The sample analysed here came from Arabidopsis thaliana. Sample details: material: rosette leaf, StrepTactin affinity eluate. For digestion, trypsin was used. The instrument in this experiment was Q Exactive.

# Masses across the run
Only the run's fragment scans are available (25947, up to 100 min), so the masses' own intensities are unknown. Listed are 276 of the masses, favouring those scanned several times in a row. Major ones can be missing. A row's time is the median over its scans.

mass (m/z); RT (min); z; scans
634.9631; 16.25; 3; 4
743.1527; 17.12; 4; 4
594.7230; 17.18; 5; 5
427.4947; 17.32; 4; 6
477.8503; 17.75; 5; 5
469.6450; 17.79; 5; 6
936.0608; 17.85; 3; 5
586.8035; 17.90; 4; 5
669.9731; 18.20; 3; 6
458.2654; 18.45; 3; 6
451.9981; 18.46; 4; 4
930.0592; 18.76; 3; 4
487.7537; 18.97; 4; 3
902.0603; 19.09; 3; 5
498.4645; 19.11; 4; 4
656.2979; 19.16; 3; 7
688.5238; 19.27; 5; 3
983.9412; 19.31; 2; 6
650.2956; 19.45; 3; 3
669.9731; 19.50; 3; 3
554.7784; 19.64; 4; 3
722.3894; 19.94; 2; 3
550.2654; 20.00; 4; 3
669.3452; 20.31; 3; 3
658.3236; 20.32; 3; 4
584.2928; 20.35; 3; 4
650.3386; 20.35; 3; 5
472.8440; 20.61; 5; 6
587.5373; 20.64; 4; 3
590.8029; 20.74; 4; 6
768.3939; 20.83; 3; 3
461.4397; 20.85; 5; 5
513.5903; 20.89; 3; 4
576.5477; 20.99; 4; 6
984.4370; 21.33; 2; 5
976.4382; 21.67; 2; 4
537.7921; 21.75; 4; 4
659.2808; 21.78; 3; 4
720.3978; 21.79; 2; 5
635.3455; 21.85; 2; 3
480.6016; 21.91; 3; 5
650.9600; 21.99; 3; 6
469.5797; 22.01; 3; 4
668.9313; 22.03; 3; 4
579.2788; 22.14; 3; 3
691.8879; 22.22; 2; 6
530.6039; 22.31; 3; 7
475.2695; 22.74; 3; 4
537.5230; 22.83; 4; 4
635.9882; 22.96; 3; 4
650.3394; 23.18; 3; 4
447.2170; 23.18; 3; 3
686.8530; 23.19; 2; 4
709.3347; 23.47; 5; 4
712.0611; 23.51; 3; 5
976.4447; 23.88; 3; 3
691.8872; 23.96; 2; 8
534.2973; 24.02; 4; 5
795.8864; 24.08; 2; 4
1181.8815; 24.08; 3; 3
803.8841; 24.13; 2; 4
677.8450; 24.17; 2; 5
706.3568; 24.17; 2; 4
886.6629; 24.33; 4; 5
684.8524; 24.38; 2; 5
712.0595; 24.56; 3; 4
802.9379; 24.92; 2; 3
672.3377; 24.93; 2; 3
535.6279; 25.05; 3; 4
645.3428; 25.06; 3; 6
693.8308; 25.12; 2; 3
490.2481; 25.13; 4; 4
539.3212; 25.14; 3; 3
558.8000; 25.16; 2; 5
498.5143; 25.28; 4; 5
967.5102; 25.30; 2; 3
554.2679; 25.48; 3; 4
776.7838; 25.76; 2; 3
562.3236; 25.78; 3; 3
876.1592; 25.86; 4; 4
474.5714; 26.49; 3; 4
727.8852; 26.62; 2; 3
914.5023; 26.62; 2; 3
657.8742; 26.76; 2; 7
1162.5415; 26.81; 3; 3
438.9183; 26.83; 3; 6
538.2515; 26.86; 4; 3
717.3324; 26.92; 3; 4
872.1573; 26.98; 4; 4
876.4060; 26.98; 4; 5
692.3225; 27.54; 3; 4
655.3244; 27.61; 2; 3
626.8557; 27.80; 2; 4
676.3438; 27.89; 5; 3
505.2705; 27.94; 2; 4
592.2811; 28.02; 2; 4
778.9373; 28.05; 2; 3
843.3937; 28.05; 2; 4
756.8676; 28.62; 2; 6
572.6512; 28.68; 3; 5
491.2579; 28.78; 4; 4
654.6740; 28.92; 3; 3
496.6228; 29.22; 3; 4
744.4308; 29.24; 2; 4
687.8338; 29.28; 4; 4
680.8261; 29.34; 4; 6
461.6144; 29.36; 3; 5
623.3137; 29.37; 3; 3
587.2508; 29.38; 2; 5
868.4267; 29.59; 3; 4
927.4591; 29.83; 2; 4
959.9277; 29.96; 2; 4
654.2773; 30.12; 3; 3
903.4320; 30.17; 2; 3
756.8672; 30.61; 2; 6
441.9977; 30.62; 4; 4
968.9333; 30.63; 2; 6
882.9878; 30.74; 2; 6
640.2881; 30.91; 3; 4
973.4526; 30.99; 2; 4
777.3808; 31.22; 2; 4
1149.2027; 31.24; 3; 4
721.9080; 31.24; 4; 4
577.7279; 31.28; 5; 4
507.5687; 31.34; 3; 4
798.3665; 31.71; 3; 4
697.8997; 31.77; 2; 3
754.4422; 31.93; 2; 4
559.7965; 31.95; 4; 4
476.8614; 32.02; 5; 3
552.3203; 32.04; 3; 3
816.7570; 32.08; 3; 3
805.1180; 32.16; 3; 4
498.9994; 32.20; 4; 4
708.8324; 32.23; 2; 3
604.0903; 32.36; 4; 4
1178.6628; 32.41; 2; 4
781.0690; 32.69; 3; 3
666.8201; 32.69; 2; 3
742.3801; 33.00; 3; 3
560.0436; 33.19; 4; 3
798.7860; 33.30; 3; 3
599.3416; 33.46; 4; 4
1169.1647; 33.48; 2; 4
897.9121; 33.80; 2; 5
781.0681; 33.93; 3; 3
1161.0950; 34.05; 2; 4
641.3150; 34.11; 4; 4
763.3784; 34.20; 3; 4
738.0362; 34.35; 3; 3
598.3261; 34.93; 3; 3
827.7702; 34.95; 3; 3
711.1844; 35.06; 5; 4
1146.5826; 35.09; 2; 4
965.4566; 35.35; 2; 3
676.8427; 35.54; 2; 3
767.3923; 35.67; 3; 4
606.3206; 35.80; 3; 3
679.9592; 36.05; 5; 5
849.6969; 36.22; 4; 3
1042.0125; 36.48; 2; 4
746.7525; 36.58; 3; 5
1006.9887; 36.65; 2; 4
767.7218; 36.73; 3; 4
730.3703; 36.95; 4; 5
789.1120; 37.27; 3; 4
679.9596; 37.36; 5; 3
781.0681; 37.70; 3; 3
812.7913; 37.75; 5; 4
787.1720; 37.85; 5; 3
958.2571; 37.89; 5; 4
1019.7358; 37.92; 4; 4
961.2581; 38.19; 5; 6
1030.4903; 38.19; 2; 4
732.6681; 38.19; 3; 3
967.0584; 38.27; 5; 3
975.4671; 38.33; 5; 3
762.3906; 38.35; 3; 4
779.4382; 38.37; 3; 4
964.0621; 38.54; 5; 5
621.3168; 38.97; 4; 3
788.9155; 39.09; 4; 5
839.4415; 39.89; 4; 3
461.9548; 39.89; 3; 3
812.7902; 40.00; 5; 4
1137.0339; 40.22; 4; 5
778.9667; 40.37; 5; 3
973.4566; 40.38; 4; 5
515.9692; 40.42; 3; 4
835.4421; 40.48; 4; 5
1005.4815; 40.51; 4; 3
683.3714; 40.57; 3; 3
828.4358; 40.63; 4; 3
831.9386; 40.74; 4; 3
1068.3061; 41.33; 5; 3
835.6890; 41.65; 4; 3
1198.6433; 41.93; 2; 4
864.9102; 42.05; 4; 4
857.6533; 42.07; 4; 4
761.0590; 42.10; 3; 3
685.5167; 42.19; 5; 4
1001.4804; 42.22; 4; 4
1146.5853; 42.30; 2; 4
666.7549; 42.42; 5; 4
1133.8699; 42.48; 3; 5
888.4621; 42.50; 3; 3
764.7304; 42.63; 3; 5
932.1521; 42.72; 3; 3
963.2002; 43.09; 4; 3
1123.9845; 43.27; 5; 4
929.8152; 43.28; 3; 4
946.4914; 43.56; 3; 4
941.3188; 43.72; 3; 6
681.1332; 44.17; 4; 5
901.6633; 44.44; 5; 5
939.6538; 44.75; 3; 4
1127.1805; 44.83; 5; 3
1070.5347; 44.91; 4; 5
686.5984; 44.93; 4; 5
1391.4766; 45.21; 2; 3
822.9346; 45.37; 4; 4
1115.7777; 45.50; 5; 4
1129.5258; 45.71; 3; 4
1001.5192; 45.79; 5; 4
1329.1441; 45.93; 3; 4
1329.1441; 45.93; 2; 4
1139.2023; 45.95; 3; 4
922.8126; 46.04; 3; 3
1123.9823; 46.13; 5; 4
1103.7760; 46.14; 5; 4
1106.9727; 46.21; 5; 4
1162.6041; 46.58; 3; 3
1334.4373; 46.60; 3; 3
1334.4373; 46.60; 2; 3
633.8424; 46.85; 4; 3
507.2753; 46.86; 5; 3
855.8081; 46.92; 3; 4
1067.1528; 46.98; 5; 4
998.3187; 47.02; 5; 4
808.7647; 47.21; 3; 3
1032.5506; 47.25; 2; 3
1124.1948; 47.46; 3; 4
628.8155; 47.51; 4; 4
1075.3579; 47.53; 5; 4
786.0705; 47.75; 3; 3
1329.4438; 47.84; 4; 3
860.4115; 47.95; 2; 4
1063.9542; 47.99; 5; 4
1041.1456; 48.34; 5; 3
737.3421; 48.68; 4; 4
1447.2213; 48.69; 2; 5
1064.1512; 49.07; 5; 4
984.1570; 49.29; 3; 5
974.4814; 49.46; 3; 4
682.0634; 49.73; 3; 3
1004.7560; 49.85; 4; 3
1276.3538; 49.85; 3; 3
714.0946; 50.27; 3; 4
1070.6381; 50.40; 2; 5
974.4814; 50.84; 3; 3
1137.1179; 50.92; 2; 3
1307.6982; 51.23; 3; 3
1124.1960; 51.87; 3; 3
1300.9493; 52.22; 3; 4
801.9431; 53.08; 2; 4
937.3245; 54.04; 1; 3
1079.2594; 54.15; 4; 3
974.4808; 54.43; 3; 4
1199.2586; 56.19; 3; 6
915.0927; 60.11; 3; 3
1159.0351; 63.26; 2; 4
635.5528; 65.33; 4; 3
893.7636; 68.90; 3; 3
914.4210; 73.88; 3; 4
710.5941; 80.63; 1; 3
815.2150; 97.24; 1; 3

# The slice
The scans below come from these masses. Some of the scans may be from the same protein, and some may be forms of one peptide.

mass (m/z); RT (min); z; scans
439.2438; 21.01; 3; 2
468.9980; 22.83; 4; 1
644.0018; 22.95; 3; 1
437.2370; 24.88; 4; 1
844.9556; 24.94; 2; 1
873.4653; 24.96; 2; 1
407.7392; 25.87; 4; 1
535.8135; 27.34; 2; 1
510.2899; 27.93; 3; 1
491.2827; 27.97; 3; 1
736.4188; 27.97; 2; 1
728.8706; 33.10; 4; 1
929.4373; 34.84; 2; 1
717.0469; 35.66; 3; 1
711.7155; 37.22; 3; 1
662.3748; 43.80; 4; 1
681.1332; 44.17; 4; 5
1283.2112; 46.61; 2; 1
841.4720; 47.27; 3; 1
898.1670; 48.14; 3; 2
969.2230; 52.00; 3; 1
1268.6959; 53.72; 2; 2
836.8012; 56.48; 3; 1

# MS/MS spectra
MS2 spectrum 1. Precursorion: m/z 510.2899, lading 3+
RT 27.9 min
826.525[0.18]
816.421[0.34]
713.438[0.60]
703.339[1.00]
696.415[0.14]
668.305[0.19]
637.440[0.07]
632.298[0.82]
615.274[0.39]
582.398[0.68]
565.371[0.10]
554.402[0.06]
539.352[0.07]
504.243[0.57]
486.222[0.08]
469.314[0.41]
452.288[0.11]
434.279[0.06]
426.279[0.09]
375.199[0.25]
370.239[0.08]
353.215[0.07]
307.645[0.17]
Call: [+57.0215]-AIKVIMLAQEEAR
Confidence in the match: 0.50
Other candidates: AIK[+57.0215]VIMLAQEEAR, probability 0.20
Same sequence; the site is what is uncertain.
Protein: Chaperone protein ClpC1, chloroplastic (CLPC1, Q9FI56), if the peptide is right
Peak annotations for the leading candidate:
  375.199 y3
  504.243 y4
  632.298 y5
  703.339 y6
  816.421 y7
  469.314 b4
  582.398 b5
  713.438 b6
  826.525 b7
  615.274 y5-17
  307.645 y5-18^2
  353.215 b3-17
  452.288 b4-17
  565.371 b5-17
  696.415 b6-17
  554.402 a5

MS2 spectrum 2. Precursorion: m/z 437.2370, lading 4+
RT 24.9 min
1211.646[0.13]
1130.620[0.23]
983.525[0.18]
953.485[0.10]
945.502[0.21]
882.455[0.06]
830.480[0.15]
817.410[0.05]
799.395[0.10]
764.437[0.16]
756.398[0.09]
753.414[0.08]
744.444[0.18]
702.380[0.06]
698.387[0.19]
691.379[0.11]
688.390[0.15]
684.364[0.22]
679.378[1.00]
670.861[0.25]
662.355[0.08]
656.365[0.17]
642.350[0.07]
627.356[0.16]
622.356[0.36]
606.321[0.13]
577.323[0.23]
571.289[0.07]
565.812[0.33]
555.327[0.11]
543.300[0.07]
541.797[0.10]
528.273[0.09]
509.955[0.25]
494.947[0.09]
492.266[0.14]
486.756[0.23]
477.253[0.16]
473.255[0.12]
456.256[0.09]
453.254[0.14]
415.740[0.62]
Call: SMGINLK[+57.0215]DARVEVEK
Confidence in the match: 0.40
Other candidates: n/a
Protein: Chaperone protein ClpC1, chloroplastic (CLPC1, Q9FI56), if the peptide is right
Peak annotations:
  830.480 y7
  415.740 y7^2
  945.502 y8
  473.255 y8^2
  1130.620 y9
  565.812 y9^2
  622.356 y10^2
  679.378 y11^2
  453.254 y11^3
  764.437 y13^2
  509.955 y13^3
  670.861 y11-17^2
  456.256 int(ARVE)

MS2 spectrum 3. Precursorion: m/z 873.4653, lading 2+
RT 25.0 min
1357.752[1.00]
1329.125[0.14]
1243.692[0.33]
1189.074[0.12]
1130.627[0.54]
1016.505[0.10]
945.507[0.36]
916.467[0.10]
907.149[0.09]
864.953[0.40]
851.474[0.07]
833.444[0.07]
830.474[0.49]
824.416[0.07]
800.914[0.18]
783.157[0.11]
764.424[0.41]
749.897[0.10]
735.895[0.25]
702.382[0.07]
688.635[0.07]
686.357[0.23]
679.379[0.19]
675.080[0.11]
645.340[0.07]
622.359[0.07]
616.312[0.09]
Call: SMGINLK[+57.0215]DARVEVEK
Confidence in the match: 0.75
Other candidates: n/a
Protein: Chaperone protein ClpC1, chloroplastic (CLPC1, Q9FI56), if the peptide is right
Peak annotations:
  830.474 y7
  945.507 y8
  1130.627 y9
  1243.692 y10
  622.359 y10^2
  1357.752 y11
  679.379 y11^2
  764.424 y13^2
  616.312 b6
  916.467 b8
  686.357 b12^2
  735.895 b13^2
  864.953 p-17^2

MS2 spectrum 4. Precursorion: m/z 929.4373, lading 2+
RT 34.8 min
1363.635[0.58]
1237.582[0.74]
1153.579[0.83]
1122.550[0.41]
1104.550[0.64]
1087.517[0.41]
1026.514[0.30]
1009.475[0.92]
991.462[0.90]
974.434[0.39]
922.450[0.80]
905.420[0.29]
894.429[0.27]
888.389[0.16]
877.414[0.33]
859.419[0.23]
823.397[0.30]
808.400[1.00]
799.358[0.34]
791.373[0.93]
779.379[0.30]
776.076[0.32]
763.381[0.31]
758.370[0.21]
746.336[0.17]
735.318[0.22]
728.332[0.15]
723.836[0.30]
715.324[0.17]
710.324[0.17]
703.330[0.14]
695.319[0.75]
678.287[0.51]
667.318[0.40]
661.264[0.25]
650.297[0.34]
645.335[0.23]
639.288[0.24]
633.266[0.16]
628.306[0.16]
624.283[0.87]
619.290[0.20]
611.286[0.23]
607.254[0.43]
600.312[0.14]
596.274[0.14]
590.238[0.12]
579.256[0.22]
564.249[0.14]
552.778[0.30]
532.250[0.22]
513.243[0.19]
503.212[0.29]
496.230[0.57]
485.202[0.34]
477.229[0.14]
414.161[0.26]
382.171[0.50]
Call: YFANQALNSIDGSTAAQS
Confidence in the match: 0.99
Other candidates: n/a
Protein: Serine/threonine-protein phosphatase 2A 65 kDa regulatory subunit A alpha isoform (PP2AA1, Q38845)
Peak annotations:
  477.229 y5
  382.171 b3
  624.283 b5
  695.319 b6
  808.400 b7
  922.450 b8
  1009.475 b9
  1122.550 b10
  1237.582 b11
  607.254 b5-17
  678.287 b6-17
  791.373 b7-17
  905.420 b8-17
  991.462 b9-18
  1104.550 b10-18
  1363.635 b13-18
  667.318 a6

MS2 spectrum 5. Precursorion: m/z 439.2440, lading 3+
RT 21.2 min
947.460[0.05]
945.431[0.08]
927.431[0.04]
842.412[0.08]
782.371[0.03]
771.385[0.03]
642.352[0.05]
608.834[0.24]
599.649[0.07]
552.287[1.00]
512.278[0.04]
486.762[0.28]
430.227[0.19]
Call: VIMLAQEEARR
Confidence in the match: 0.90
Other candidates: n/a
Protein: Chaperone protein ClpC1, chloroplastic (CLPC1, Q9FI56)
Peak annotations:
  430.227 y7^2
  486.762 y8^2
  552.287 y9^2
  608.834 y10^2
  771.385 y6-17
  842.412 y7-17

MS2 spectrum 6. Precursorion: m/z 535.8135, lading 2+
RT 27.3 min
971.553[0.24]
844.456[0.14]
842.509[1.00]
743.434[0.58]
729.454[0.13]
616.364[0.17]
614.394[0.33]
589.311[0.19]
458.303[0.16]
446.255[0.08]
Call: VEVEK[+27.9949]IIGR
Confidence in the match: 0.90
Other candidates: n/a
Protein: Chaperone protein ClpC1, chloroplastic (CLPC1, Q9FI56) (or a close relative)
Peak annotations:
  458.303 y4
  614.394 y5
  743.434 y6
  842.509 y7
  971.553 y8

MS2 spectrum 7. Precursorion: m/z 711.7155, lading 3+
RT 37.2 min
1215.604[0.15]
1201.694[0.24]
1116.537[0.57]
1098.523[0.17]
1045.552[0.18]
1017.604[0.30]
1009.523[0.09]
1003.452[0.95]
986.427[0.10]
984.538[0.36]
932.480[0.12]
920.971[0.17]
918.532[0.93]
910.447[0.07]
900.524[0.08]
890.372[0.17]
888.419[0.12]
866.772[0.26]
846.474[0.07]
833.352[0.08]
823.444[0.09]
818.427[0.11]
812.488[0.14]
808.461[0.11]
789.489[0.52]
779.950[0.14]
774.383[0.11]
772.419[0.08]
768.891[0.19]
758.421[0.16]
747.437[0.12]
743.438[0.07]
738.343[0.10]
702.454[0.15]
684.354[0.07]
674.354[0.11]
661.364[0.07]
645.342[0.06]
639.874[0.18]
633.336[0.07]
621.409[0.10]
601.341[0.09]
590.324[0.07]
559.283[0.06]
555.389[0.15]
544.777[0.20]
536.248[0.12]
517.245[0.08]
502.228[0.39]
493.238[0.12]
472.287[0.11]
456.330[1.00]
Call: IGSQMKENDLVESFVPLVK
Confidence in the match: 0.99
Other candidates: n/a
Protein: Serine/threonine-protein phosphatase 2A 65 kDa regulatory subunit A alpha isoform (PP2AA1, Q38845)
Peak annotations:
  555.389 y5
  702.454 y6
  789.489 y7
  918.532 y8
  1017.604 y9
  517.245 b5
  645.342 b6
  774.383 b7
  888.419 b8
  1003.452 b9
  502.228 b9^2
  1116.537 b10
  1215.604 b11
  900.524 y8-18
  986.427 b9-17
  1098.523 b10-18

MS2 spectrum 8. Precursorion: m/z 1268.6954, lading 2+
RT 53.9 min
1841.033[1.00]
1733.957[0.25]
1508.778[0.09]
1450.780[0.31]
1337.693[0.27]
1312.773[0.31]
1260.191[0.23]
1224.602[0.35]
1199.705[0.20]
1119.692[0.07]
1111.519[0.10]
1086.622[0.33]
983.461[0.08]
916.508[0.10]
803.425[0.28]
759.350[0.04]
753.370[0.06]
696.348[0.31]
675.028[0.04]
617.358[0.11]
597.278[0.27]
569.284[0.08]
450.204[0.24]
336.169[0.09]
Call: [+27.9949]-LGHNFVGTEQILLGLIGEGTGIAAK
Confidence in the match: 0.85
Other candidates: n/a
Protein: Chaperone protein ClpC1, chloroplastic (CLPC1, Q9FI56) (or a close relative)
Peak annotations:
  617.358 y7
  803.425 y9
  916.508 y10
  1086.622 y12
  1199.705 y13
  1312.773 y14
  1841.033 y19
  336.169 b3
  450.204 b4
  597.278 b5
  696.348 b6
  753.370 b7
  983.461 b9
  1111.519 b10
  1224.602 b11
  1337.693 b12
  1450.780 b13
  1733.957 b16
  569.284 a5
  1260.191 p-17^2

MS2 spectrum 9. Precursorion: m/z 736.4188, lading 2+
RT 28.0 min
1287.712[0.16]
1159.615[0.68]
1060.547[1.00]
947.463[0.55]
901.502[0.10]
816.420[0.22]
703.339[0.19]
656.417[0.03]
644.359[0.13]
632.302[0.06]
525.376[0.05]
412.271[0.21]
Call: AIKVIMLAQEEAR
Confidence in the match: 0.99
Other candidates: n/a
Protein: Chaperone protein ClpC1, chloroplastic (CLPC1, Q9FI56)
Peak annotations:
  632.302 y5
  703.339 y6
  816.420 y7
  947.463 y8
  1060.547 y9
  1159.615 y10
  1287.712 y11
  644.359 y11^2
  525.376 b5
  656.417 b6

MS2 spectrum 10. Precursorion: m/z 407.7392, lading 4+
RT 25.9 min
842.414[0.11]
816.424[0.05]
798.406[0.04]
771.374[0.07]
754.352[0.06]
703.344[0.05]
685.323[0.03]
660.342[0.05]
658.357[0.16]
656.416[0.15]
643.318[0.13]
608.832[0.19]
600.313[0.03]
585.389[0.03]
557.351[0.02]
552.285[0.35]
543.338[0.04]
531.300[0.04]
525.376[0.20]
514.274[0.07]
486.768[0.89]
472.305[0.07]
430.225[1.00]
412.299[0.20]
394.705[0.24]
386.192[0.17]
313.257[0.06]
Relative to scan 5, the neutral mass is about 312.22 Da heavier. Shared peaks include scan 5's y7^2, y8^2, y9^2 and y10^2.
Call: AIKVIMLAQEEARR
Confidence in the match: 0.99
Other candidates: n/a
Protein: Chaperone protein ClpC1, chloroplastic (CLPC1, Q9FI56)
Peak annotations:
  531.300 y4
  660.342 y5
  394.705 y6^2
  430.225 y7^2
  486.768 y8^2
  552.285 y9^2
  608.832 y10^2
  658.357 y11^2
  412.299 b4
  525.376 b5
  656.416 b6
  514.274 y4-17
  643.318 y5-17
  771.374 y6-17
  386.192 y6-17^2
  842.414 y7-17
  600.313 y10-17^2

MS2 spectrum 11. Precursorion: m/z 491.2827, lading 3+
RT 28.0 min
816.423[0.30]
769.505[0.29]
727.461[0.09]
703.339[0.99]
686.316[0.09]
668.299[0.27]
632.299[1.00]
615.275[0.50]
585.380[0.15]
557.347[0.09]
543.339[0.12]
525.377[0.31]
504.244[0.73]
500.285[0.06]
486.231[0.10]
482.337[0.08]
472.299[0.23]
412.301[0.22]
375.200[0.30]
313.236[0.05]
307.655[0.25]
Same neutral mass as scan 9, at another charge and at about the same time. Recurring here: scan 9's b5, y5, y6 and y7.
Call: AIKVIMLAQEEAR
Confidence in the match: 0.99
Other candidates: n/a
Protein: Chaperone protein ClpC1, chloroplastic (CLPC1, Q9FI56)
Peak annotations:
  375.200 y3
  504.244 y4
  632.299 y5
  703.339 y6
  816.423 y7
  525.377 b5
  769.505 b7
  486.231 y4-18
  615.275 y5-17
  686.316 y6-17
  472.299 int(KVIM)

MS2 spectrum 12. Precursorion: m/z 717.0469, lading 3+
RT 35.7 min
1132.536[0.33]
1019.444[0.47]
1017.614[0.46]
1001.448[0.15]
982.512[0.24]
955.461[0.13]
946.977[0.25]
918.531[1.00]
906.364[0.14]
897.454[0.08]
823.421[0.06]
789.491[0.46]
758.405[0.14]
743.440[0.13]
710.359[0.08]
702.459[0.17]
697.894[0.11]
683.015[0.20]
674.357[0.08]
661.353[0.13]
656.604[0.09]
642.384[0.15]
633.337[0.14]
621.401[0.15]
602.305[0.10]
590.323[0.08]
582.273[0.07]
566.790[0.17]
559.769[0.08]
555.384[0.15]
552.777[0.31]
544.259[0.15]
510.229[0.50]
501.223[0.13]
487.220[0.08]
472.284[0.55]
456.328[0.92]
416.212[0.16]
Relative to scan 7, the neutral mass is about 15.99 Da heavier. The peaks in common include that scan's y5, y6, y7, y8 and y9. Shifted by that mass, divided by the ion's charge: scan 7's b9 to 1019.444, b9^2 to 510.229, b10 to 1132.536.
Call: IGSQM[+15.9949]KENDLVESFVPLVK
Confidence in the match: 0.90
Other candidates: n/a
Protein: Serine/threonine-protein phosphatase 2A 65 kDa regulatory subunit A alpha isoform (PP2AA1, Q38845)
Peak annotations:
  555.384 y5
  702.459 y6
  789.491 y7
  918.531 y8
  1017.614 y9
  1019.444 b9
  510.229 b9^2
  1132.536 b10
  1001.448 b9-18
  501.223 b9-18^2
  487.220 int(KEND)

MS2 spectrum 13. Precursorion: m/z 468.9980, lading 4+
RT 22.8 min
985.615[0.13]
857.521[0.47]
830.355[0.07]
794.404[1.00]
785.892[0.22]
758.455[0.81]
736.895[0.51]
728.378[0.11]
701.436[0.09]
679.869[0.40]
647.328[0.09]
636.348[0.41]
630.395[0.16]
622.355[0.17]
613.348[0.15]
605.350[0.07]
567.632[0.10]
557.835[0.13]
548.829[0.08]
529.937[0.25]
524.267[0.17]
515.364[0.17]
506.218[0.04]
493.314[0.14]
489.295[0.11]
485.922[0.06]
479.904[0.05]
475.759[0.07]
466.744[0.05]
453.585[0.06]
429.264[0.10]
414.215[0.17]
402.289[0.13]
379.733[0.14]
Call: ATLDNDEEKVGADIVKR
Confidence in the match: 0.99
Other candidates: n/a
Protein: Chaperonin 60 subunit beta 1, chloroplastic (CPN60B1, P21240)
Peak annotations:
  402.289 y3
  515.364 y4
  630.395 y5
  701.436 y6
  758.455 y7
  379.733 y7^2
  857.521 y8
  429.264 y8^2
  985.615 y9
  493.314 y9^2
  557.835 y10^2
  622.355 y11^2
  679.869 y12^2
  453.585 y12^3
  736.895 y13^2
  794.404 y14^2
  529.937 y14^3
  567.632 y15^3
  785.892 b15^2
  548.829 y10-18^2
  613.348 y11-18^2
  728.378 y13-17^2

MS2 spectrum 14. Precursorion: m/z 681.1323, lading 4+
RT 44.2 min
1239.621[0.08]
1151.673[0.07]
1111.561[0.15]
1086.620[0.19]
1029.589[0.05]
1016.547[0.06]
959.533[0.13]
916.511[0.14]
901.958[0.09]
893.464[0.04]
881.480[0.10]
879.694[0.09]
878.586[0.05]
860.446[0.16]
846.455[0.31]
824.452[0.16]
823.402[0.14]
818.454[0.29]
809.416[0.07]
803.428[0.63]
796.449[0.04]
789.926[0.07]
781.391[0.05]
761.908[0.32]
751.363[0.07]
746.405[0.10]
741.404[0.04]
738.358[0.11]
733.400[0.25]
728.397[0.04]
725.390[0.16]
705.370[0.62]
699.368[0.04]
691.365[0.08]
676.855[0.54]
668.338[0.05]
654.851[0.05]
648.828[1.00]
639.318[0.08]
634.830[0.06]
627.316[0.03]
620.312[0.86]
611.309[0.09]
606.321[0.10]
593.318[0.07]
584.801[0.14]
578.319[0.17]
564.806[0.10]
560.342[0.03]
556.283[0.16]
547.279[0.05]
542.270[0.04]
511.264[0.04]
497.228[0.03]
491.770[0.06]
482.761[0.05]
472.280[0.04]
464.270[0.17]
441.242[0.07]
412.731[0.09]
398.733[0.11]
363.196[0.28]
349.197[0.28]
Call: unknown

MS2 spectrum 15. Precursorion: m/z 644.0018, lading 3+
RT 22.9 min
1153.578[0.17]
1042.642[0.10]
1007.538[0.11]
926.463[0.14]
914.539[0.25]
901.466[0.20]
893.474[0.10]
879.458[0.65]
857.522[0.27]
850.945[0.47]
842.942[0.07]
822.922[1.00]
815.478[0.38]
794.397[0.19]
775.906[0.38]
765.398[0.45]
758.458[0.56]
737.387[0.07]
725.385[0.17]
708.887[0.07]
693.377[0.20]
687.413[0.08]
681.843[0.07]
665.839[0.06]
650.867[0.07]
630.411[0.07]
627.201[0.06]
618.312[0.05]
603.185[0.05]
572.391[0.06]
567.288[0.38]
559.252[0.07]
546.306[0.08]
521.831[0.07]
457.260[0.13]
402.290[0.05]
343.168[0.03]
Against scan 13, this peptide measures about 57.02 Da heavier. Shifted by that mass: that scan's y4 to 572.391, y5 to 687.413, y6 to 758.458, y7 to 815.478, y8 to 914.539.
Call: ATLDNDEEKVGADIVK[+57.0215]R
Confidence in the match: 0.65
Other candidates: n/a
Protein: Chaperonin 60 subunit beta 1, chloroplastic (CPN60B1, P21240), if the peptide is right
Peak annotations:
  572.391 y4
  687.413 y5
  758.458 y6
  815.478 y7
  914.539 y8
  1042.642 y9
  521.831 y9^2
  650.867 y11^2
  765.398 y13^2
  822.922 y14^2
  879.458 y15^2

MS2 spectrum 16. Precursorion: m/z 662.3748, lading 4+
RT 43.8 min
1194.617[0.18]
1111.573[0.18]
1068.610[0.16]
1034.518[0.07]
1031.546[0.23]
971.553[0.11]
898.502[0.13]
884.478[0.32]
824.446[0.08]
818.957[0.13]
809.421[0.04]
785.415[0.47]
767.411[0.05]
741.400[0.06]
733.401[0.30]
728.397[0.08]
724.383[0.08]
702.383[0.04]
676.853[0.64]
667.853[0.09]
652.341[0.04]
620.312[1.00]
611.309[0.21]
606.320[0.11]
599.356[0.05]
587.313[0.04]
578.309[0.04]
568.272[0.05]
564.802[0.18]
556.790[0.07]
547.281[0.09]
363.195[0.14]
Call: RLGHNFVGTEQILLGLIGEGT[-18.0106]GIAAK
Confidence in the match: 0.55
Other candidates: RLGHNFVGTEQILLGLIGE[-18.0106]GTGIAAK, probability 0.25
Same sequence; the site is what is uncertain.
Protein: Chaperone protein ClpC1, chloroplastic (CLPC1, Q9FI56) (or a close relative)
Peak annotations for the leading candidate:
  599.356 y7
  728.397 y8
  785.415 y9
  898.502 y10
  1068.610 y12
  578.309 b5
  363.195 b6^2
  824.446 b7
  1111.573 b10
  620.312 b11^2
  676.853 b12^2
  733.401 b13^2
  702.383 b20^3
  767.411 y9-18
  547.281 b10-18^2
  611.309 b11-18^2
  667.853 b12-18^2
  724.383 b13-18^2

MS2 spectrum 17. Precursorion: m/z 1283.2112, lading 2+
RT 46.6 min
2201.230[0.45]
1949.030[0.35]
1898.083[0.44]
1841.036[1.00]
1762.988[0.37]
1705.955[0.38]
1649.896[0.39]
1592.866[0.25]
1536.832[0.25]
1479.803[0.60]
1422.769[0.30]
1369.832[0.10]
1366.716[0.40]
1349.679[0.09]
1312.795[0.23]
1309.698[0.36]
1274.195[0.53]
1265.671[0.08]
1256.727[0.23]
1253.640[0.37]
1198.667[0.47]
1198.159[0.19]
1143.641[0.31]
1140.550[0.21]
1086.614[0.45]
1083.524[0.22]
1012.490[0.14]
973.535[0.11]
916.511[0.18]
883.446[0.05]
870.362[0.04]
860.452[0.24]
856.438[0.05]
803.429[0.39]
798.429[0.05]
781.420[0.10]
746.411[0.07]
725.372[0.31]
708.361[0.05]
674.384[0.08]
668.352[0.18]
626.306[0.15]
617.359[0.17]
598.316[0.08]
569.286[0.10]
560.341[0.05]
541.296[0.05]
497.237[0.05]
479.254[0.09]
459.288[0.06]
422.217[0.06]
Against scan 8, this peptide measures about 29.03 Da heavier. The peaks in common include that scan's y7, y9, y10, y12, y14 and y19. Shifted by that mass: that scan's b5 to 626.306, b6 to 725.372, b9 to 1012.490, b10 to 1140.550, b11 to 1253.640.
Call: LGH[+57.0215]NFVGTEQILLGLIGEGTGIAAK
Confidence in the match: 0.55
Other candidates: [+57.0215]-LGHNFVGTEQILLGLIGEGTGIAAK, probability 0.10; LGHNFVGTE[+57.0215]QILLGLIGEGTGIAAK, probability 0.05
Same sequence; the site is what is uncertain.
Protein: Chaperone protein ClpC1, chloroplastic (CLPC1, Q9FI56) (or a close relative), if the peptide is right
Peak annotations for the leading candidate:
  459.288 y5
  560.341 y6
  617.359 y7
  746.411 y8
  803.429 y9
  916.511 y10
  1086.614 y12
  1312.795 y14
  1841.036 y19
  2201.230 y22
  1198.159 y23^2
  626.306 b5
  725.372 b6
  883.446 b8
  1012.490 b9
  1140.550 b10
  1253.640 b11
  1366.716 b12
  1479.803 b13
  1536.832 b14
  1649.896 b15
  1762.988 b16
  1949.030 b18
  1349.679 b12-17
  598.316 a5
  1274.195 p-18^2
  1198.667 y23^2 M+1

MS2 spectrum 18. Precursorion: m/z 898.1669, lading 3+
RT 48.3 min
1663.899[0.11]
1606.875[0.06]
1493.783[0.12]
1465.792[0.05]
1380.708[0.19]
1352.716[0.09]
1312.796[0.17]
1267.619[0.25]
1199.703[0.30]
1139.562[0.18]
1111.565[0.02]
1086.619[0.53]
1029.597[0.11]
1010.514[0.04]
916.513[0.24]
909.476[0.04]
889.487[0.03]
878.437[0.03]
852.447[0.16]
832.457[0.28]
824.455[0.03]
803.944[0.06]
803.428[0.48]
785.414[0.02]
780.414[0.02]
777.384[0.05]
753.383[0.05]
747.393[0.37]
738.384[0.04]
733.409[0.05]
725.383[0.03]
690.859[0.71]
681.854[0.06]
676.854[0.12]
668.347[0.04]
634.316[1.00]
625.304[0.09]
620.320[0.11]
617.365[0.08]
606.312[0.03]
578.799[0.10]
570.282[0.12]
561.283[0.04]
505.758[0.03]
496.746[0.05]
Relative to scan 8, the neutral mass is about 156.10 Da heavier. Recurring here: scan 8's y7, y9, y10, y12, y13 and y14. Moved by the same mass: that scan's b4 to 606.312 (b5 here), b5 to 753.383 (b6 here), b6 to 852.447 (b7 here), b7 to 909.476 (b8 here), b9 to 1139.562 (b10 here).
Call: [+27.9949]-RLGHNFVGTEQILLGLIGEGTGIAAK
Confidence in the match: 0.80
Other candidates: n/a
Protein: Chaperone protein ClpC1, chloroplastic (CLPC1, Q9FI56) (or a close relative), if the peptide is right
Peak annotations:
  617.365 y7
  803.428 y9
  916.513 y10
  1029.597 y11
  1086.619 y12
  1199.703 y13
  1312.796 y14
  606.312 b5
  753.383 b6
  852.447 b7
  909.476 b8
  1010.514 b9
  505.758 b9^2
  1139.562 b10
  570.282 b10^2
  1267.619 b11
  634.316 b11^2
  1380.708 b12
  690.859 b12^2
  1493.783 b13
  747.393 b13^2
  1606.875 b14
  803.944 b14^2
  1663.899 b15
  832.457 b15^2
  785.414 y9-18
  561.283 b10-18^2
  625.304 b11-18^2
  681.854 b12-18^2
  738.384 b13-18^2
  725.383 a6
  824.455 a7
  1111.565 a10
  1352.716 a12
  1465.792 a13

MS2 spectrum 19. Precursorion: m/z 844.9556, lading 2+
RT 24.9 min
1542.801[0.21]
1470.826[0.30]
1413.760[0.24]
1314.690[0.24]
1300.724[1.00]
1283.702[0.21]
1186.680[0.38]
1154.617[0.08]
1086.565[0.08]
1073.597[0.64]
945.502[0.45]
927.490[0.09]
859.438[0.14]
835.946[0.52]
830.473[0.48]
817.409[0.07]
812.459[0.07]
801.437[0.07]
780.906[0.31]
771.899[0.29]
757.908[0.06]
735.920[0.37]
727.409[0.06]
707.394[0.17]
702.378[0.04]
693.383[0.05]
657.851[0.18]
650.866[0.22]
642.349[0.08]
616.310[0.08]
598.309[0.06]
Call: SMGINLKDARVEVEK
Confidence in the match: 0.99
Other candidates: n/a
Protein: Chaperone protein ClpC1, chloroplastic (CLPC1, Q9FI56)
Peak annotations:
  830.473 y7
  945.502 y8
  1073.597 y9
  1186.680 y10
  1300.724 y11
  650.866 y11^2
  1470.826 y13
  735.920 y13^2
  801.437 y14^2
  616.310 b6
  859.438 b8
  1086.565 b10
  1314.690 b12
  657.851 b12^2
  1413.760 b13
  1542.801 b14
  771.899 b14^2
  812.459 y7-18
  927.490 y8-18
  1283.702 y11-17
  642.349 y11-17^2
  727.409 y13-17^2
  598.309 b6-18
  835.946 p-18^2

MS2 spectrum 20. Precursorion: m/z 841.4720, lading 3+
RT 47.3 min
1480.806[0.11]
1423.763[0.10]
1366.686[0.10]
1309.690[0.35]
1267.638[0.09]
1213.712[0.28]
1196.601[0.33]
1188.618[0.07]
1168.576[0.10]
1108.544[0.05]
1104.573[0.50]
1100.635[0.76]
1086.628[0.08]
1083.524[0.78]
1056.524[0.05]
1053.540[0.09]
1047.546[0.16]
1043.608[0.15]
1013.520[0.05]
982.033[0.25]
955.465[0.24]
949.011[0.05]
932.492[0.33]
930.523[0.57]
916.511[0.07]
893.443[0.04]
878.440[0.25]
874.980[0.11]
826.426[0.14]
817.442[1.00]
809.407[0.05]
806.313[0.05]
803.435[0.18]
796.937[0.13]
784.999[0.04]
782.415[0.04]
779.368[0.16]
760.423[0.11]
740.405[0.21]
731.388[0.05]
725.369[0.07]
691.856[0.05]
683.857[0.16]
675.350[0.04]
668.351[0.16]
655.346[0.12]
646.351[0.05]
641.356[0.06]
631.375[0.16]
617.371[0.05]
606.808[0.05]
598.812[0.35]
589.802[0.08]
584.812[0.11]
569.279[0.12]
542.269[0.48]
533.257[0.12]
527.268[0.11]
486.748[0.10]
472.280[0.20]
Call: LGHNFVGTEQILLGLIGE[+14.0157]GTGIAAK
Confidence in the match: 0.50
Other candidates: LGHNFVGTEQILLGLIGEGTGIAAK[+14.0157], probability 0.15
Same sequence; the site is what is uncertain.
Protein: Chaperone protein ClpC1, chloroplastic (CLPC1, Q9FI56) (or a close relative), if the peptide is right
Peak annotations for the leading candidate:
  617.371 y7
  760.423 y8
  817.442 y9
  930.523 y10
  1043.608 y11
  1100.635 y12
  1213.712 y13
  569.279 b5
  668.351 b6
  725.369 b7
  826.426 b8
  955.465 b9
  1083.524 b10
  542.269 b10^2
  1196.601 b11
  598.812 b11^2
  1309.690 b12
  655.346 b12^2
  740.405 b14^2
  796.937 b15^2
  982.033 b19^2
  809.407 b8-17
  533.257 b10-18^2
  589.802 b11-18^2
  646.351 b12-18^2
  731.388 b14-18^2

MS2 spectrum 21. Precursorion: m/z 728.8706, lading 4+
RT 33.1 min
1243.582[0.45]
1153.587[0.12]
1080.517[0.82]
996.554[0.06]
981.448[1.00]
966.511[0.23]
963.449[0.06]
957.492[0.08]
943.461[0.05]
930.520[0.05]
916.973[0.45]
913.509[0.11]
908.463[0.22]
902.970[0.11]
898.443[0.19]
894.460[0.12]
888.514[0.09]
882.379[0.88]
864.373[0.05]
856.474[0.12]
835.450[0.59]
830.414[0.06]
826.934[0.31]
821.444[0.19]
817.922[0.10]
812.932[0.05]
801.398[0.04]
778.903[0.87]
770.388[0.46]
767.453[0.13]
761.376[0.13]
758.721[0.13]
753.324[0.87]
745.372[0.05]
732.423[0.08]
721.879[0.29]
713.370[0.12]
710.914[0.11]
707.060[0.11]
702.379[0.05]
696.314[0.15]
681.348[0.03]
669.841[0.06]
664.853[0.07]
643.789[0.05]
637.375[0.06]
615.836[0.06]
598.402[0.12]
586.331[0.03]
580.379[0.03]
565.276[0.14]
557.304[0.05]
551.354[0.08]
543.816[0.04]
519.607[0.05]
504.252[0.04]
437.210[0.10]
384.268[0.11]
Call: KGVVTLEEGKSAENNLYVVEGMQFDR
Confidence in the match: 0.99
Other candidates: n/a
Protein: Chaperonin 60 subunit beta 1, chloroplastic (CPN60B1, P21240) (or a close relative)
Peak annotations:
  437.210 y3
  565.276 y4
  696.314 y5
  753.324 y6
  882.379 y7
  981.448 y8
  1080.517 y9
  1243.582 y10
  384.268 b4
  598.402 b6
  856.474 b8
  913.509 b9
  664.853 b13^2
  721.879 b14^2
  778.903 b15^2
  519.607 b15^3
  835.450 b16^2
  557.304 b16^3
  916.973 b17^2
  966.511 b18^2
  864.373 y7-18
  963.449 y8-18
  669.841 y11-18^2
  580.379 b6-18
  713.370 b14-17^2
  770.388 b15-17^2
  826.934 b16-17^2
  908.463 b17-17^2
  957.492 b18-18^2

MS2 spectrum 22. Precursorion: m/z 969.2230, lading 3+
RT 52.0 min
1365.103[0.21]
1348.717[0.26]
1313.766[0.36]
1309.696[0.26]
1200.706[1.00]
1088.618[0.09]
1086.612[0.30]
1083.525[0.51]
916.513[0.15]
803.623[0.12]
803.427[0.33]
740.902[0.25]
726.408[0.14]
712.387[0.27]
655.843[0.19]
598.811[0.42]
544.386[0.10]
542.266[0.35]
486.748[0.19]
Call: LGHNFVGTEQILLGLIGEGTGIAAK[+57.0215]VLK
Confidence in the match: 0.30
Other candidates: n/a
Protein: Chaperone protein ClpC1, chloroplastic (CLPC1, Q9FI56) (or a close relative), if the peptide is right
Peak annotations:
  544.386 y4
  1200.706 y12
  1313.766 y13
  1083.525 b10
  542.266 b10^2
  598.811 b11^2
  1309.696 b12

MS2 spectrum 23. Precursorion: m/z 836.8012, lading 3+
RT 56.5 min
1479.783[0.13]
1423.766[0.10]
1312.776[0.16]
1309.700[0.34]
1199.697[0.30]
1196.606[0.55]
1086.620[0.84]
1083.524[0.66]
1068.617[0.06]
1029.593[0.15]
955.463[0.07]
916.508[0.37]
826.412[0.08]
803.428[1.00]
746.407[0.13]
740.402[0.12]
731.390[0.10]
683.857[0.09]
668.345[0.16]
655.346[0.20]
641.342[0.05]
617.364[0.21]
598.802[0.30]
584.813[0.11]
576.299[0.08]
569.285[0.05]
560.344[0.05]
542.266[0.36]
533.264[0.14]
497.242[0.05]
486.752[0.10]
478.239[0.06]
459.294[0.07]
Against scan 8, the neutral mass is about 27.99 Da lighter. Recurring here: that scan's y7, y9, y10, y12, y13 and y14. Shifted by that mass: scan 8's b5 to 569.285, b6 to 668.345, b9 to 955.463, b10 to 1083.524, b11 to 1196.606.
Call: LGHNFVGTEQILLGLIGEGTGIAAK
Confidence in the match: 0.99
Other candidates: n/a
Protein: Chaperone protein ClpC1, chloroplastic (CLPC1, Q9FI56) (or a close relative)
Peak annotations:
  459.294 y5
  560.344 y6
  617.364 y7
  746.407 y8
  803.428 y9
  916.508 y10
  1029.593 y11
  1086.620 y12
  1199.697 y13
  1312.776 y14
  569.285 b5
  668.345 b6
  826.412 b8
  955.463 b9
  478.239 b9^2
  1083.524 b10
  542.266 b10^2
  1196.606 b11
  598.802 b11^2
  1309.700 b12
  655.346 b12^2
  1479.783 b14
  740.402 b14^2
  1068.617 y12-18
  533.264 b10-18^2
  731.390 b14-18^2

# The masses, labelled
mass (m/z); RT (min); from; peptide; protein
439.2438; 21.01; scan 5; VIMLAQEEARR; CLPC1
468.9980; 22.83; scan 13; ATLDNDEEKVGADIVKR; CPN60B1
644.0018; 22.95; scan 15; ATLDNDEEKVGADIVK[+57.0215]R (uncertain); CPN60B1, if the peptide is right
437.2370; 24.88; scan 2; SMGINLK[+57.0215]DARVEVEK (only a guess); CLPC1, if the peptide is right
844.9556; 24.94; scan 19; SMGINLKDARVEVEK; CLPC1
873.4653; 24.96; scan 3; SMGINLK[+57.0215]DARVEVEK (uncertain); CLPC1, if the peptide is right
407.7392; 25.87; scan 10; AIKVIMLAQEEARR; CLPC1
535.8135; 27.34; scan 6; VEVEK[+27.9949]IIGR; CLPC1 (or a close relative)
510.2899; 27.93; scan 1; [+57.0215]-AIKVIMLAQEEAR (uncertain); CLPC1, if the peptide is right
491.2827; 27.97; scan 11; AIKVIMLAQEEAR; CLPC1
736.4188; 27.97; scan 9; AIKVIMLAQEEAR; CLPC1
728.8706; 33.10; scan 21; KGVVTLEEGKSAENNLYVVEGMQFDR; CPN60B1 (or a close relative)
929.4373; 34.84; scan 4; YFANQALNSIDGSTAAQS; PP2AA1
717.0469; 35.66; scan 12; IGSQM[+15.9949]KENDLVESFVPLVK; PP2AA1
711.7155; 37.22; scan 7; IGSQMKENDLVESFVPLVK; PP2AA1
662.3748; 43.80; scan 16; RLGHNFVGTEQILLGLIGEGT[-18.0106]GIAAK (site uncertain); CLPC1 (or a close relative)
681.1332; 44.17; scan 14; no label; -
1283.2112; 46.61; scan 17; LGH[+57.0215]NFVGTEQILLGLIGEGTGIAAK (uncertain); CLPC1 (or a close relative), if the peptide is right
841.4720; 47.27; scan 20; LGHNFVGTEQILLGLIGE[+14.0157]GTGIAAK (only a guess); CLPC1 (or a close relative), if the peptide is right
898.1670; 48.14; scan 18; [+27.9949]-RLGHNFVGTEQILLGLIGEGTGIAAK (uncertain); CLPC1 (or a close relative), if the peptide is right
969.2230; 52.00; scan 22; LGHNFVGTEQILLGLIGEGTGIAAK[+57.0215]VLK (only a guess); CLPC1 (or a close relative), if the peptide is right
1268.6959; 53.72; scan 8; [+27.9949]-LGHNFVGTEQILLGLIGEGTGIAAK; CLPC1 (or a close relative)
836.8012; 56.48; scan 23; LGHNFVGTEQILLGLIGEGTGIAAK; CLPC1 (or a close relative)

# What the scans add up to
- Scans 4, 7 and 12: 2 peptides of Serine/threonine-protein phosphatase 2A 65 kDa regulatory subunit A alpha isoform (PP2AA1, Q38845). These scans cover residues 113-131 and 571-588 of its 588 residues.
- Scans 5, 6, 8, 9, 10, 11, 16, 19 and 23: 7 peptides of Chaperone protein ClpC1, chloroplastic (CLPC1, Q9FI56). These scans cover residues 102-140 and 144-162 of its 929 residues. 3 of the peptides could also come from a close relative. Scans 1, 2, 3, 17, 18, 20 and 22 may belong here too.
- Scans 13 and 21: 2 peptides of Chaperonin 60 subunit beta 1, chloroplastic (CPN60B1, P21240). These scans cover residues 226-251 and 485-501 of its 600 residues. 1 of the peptides could also come from a close relative. Scan 15 may belong here too.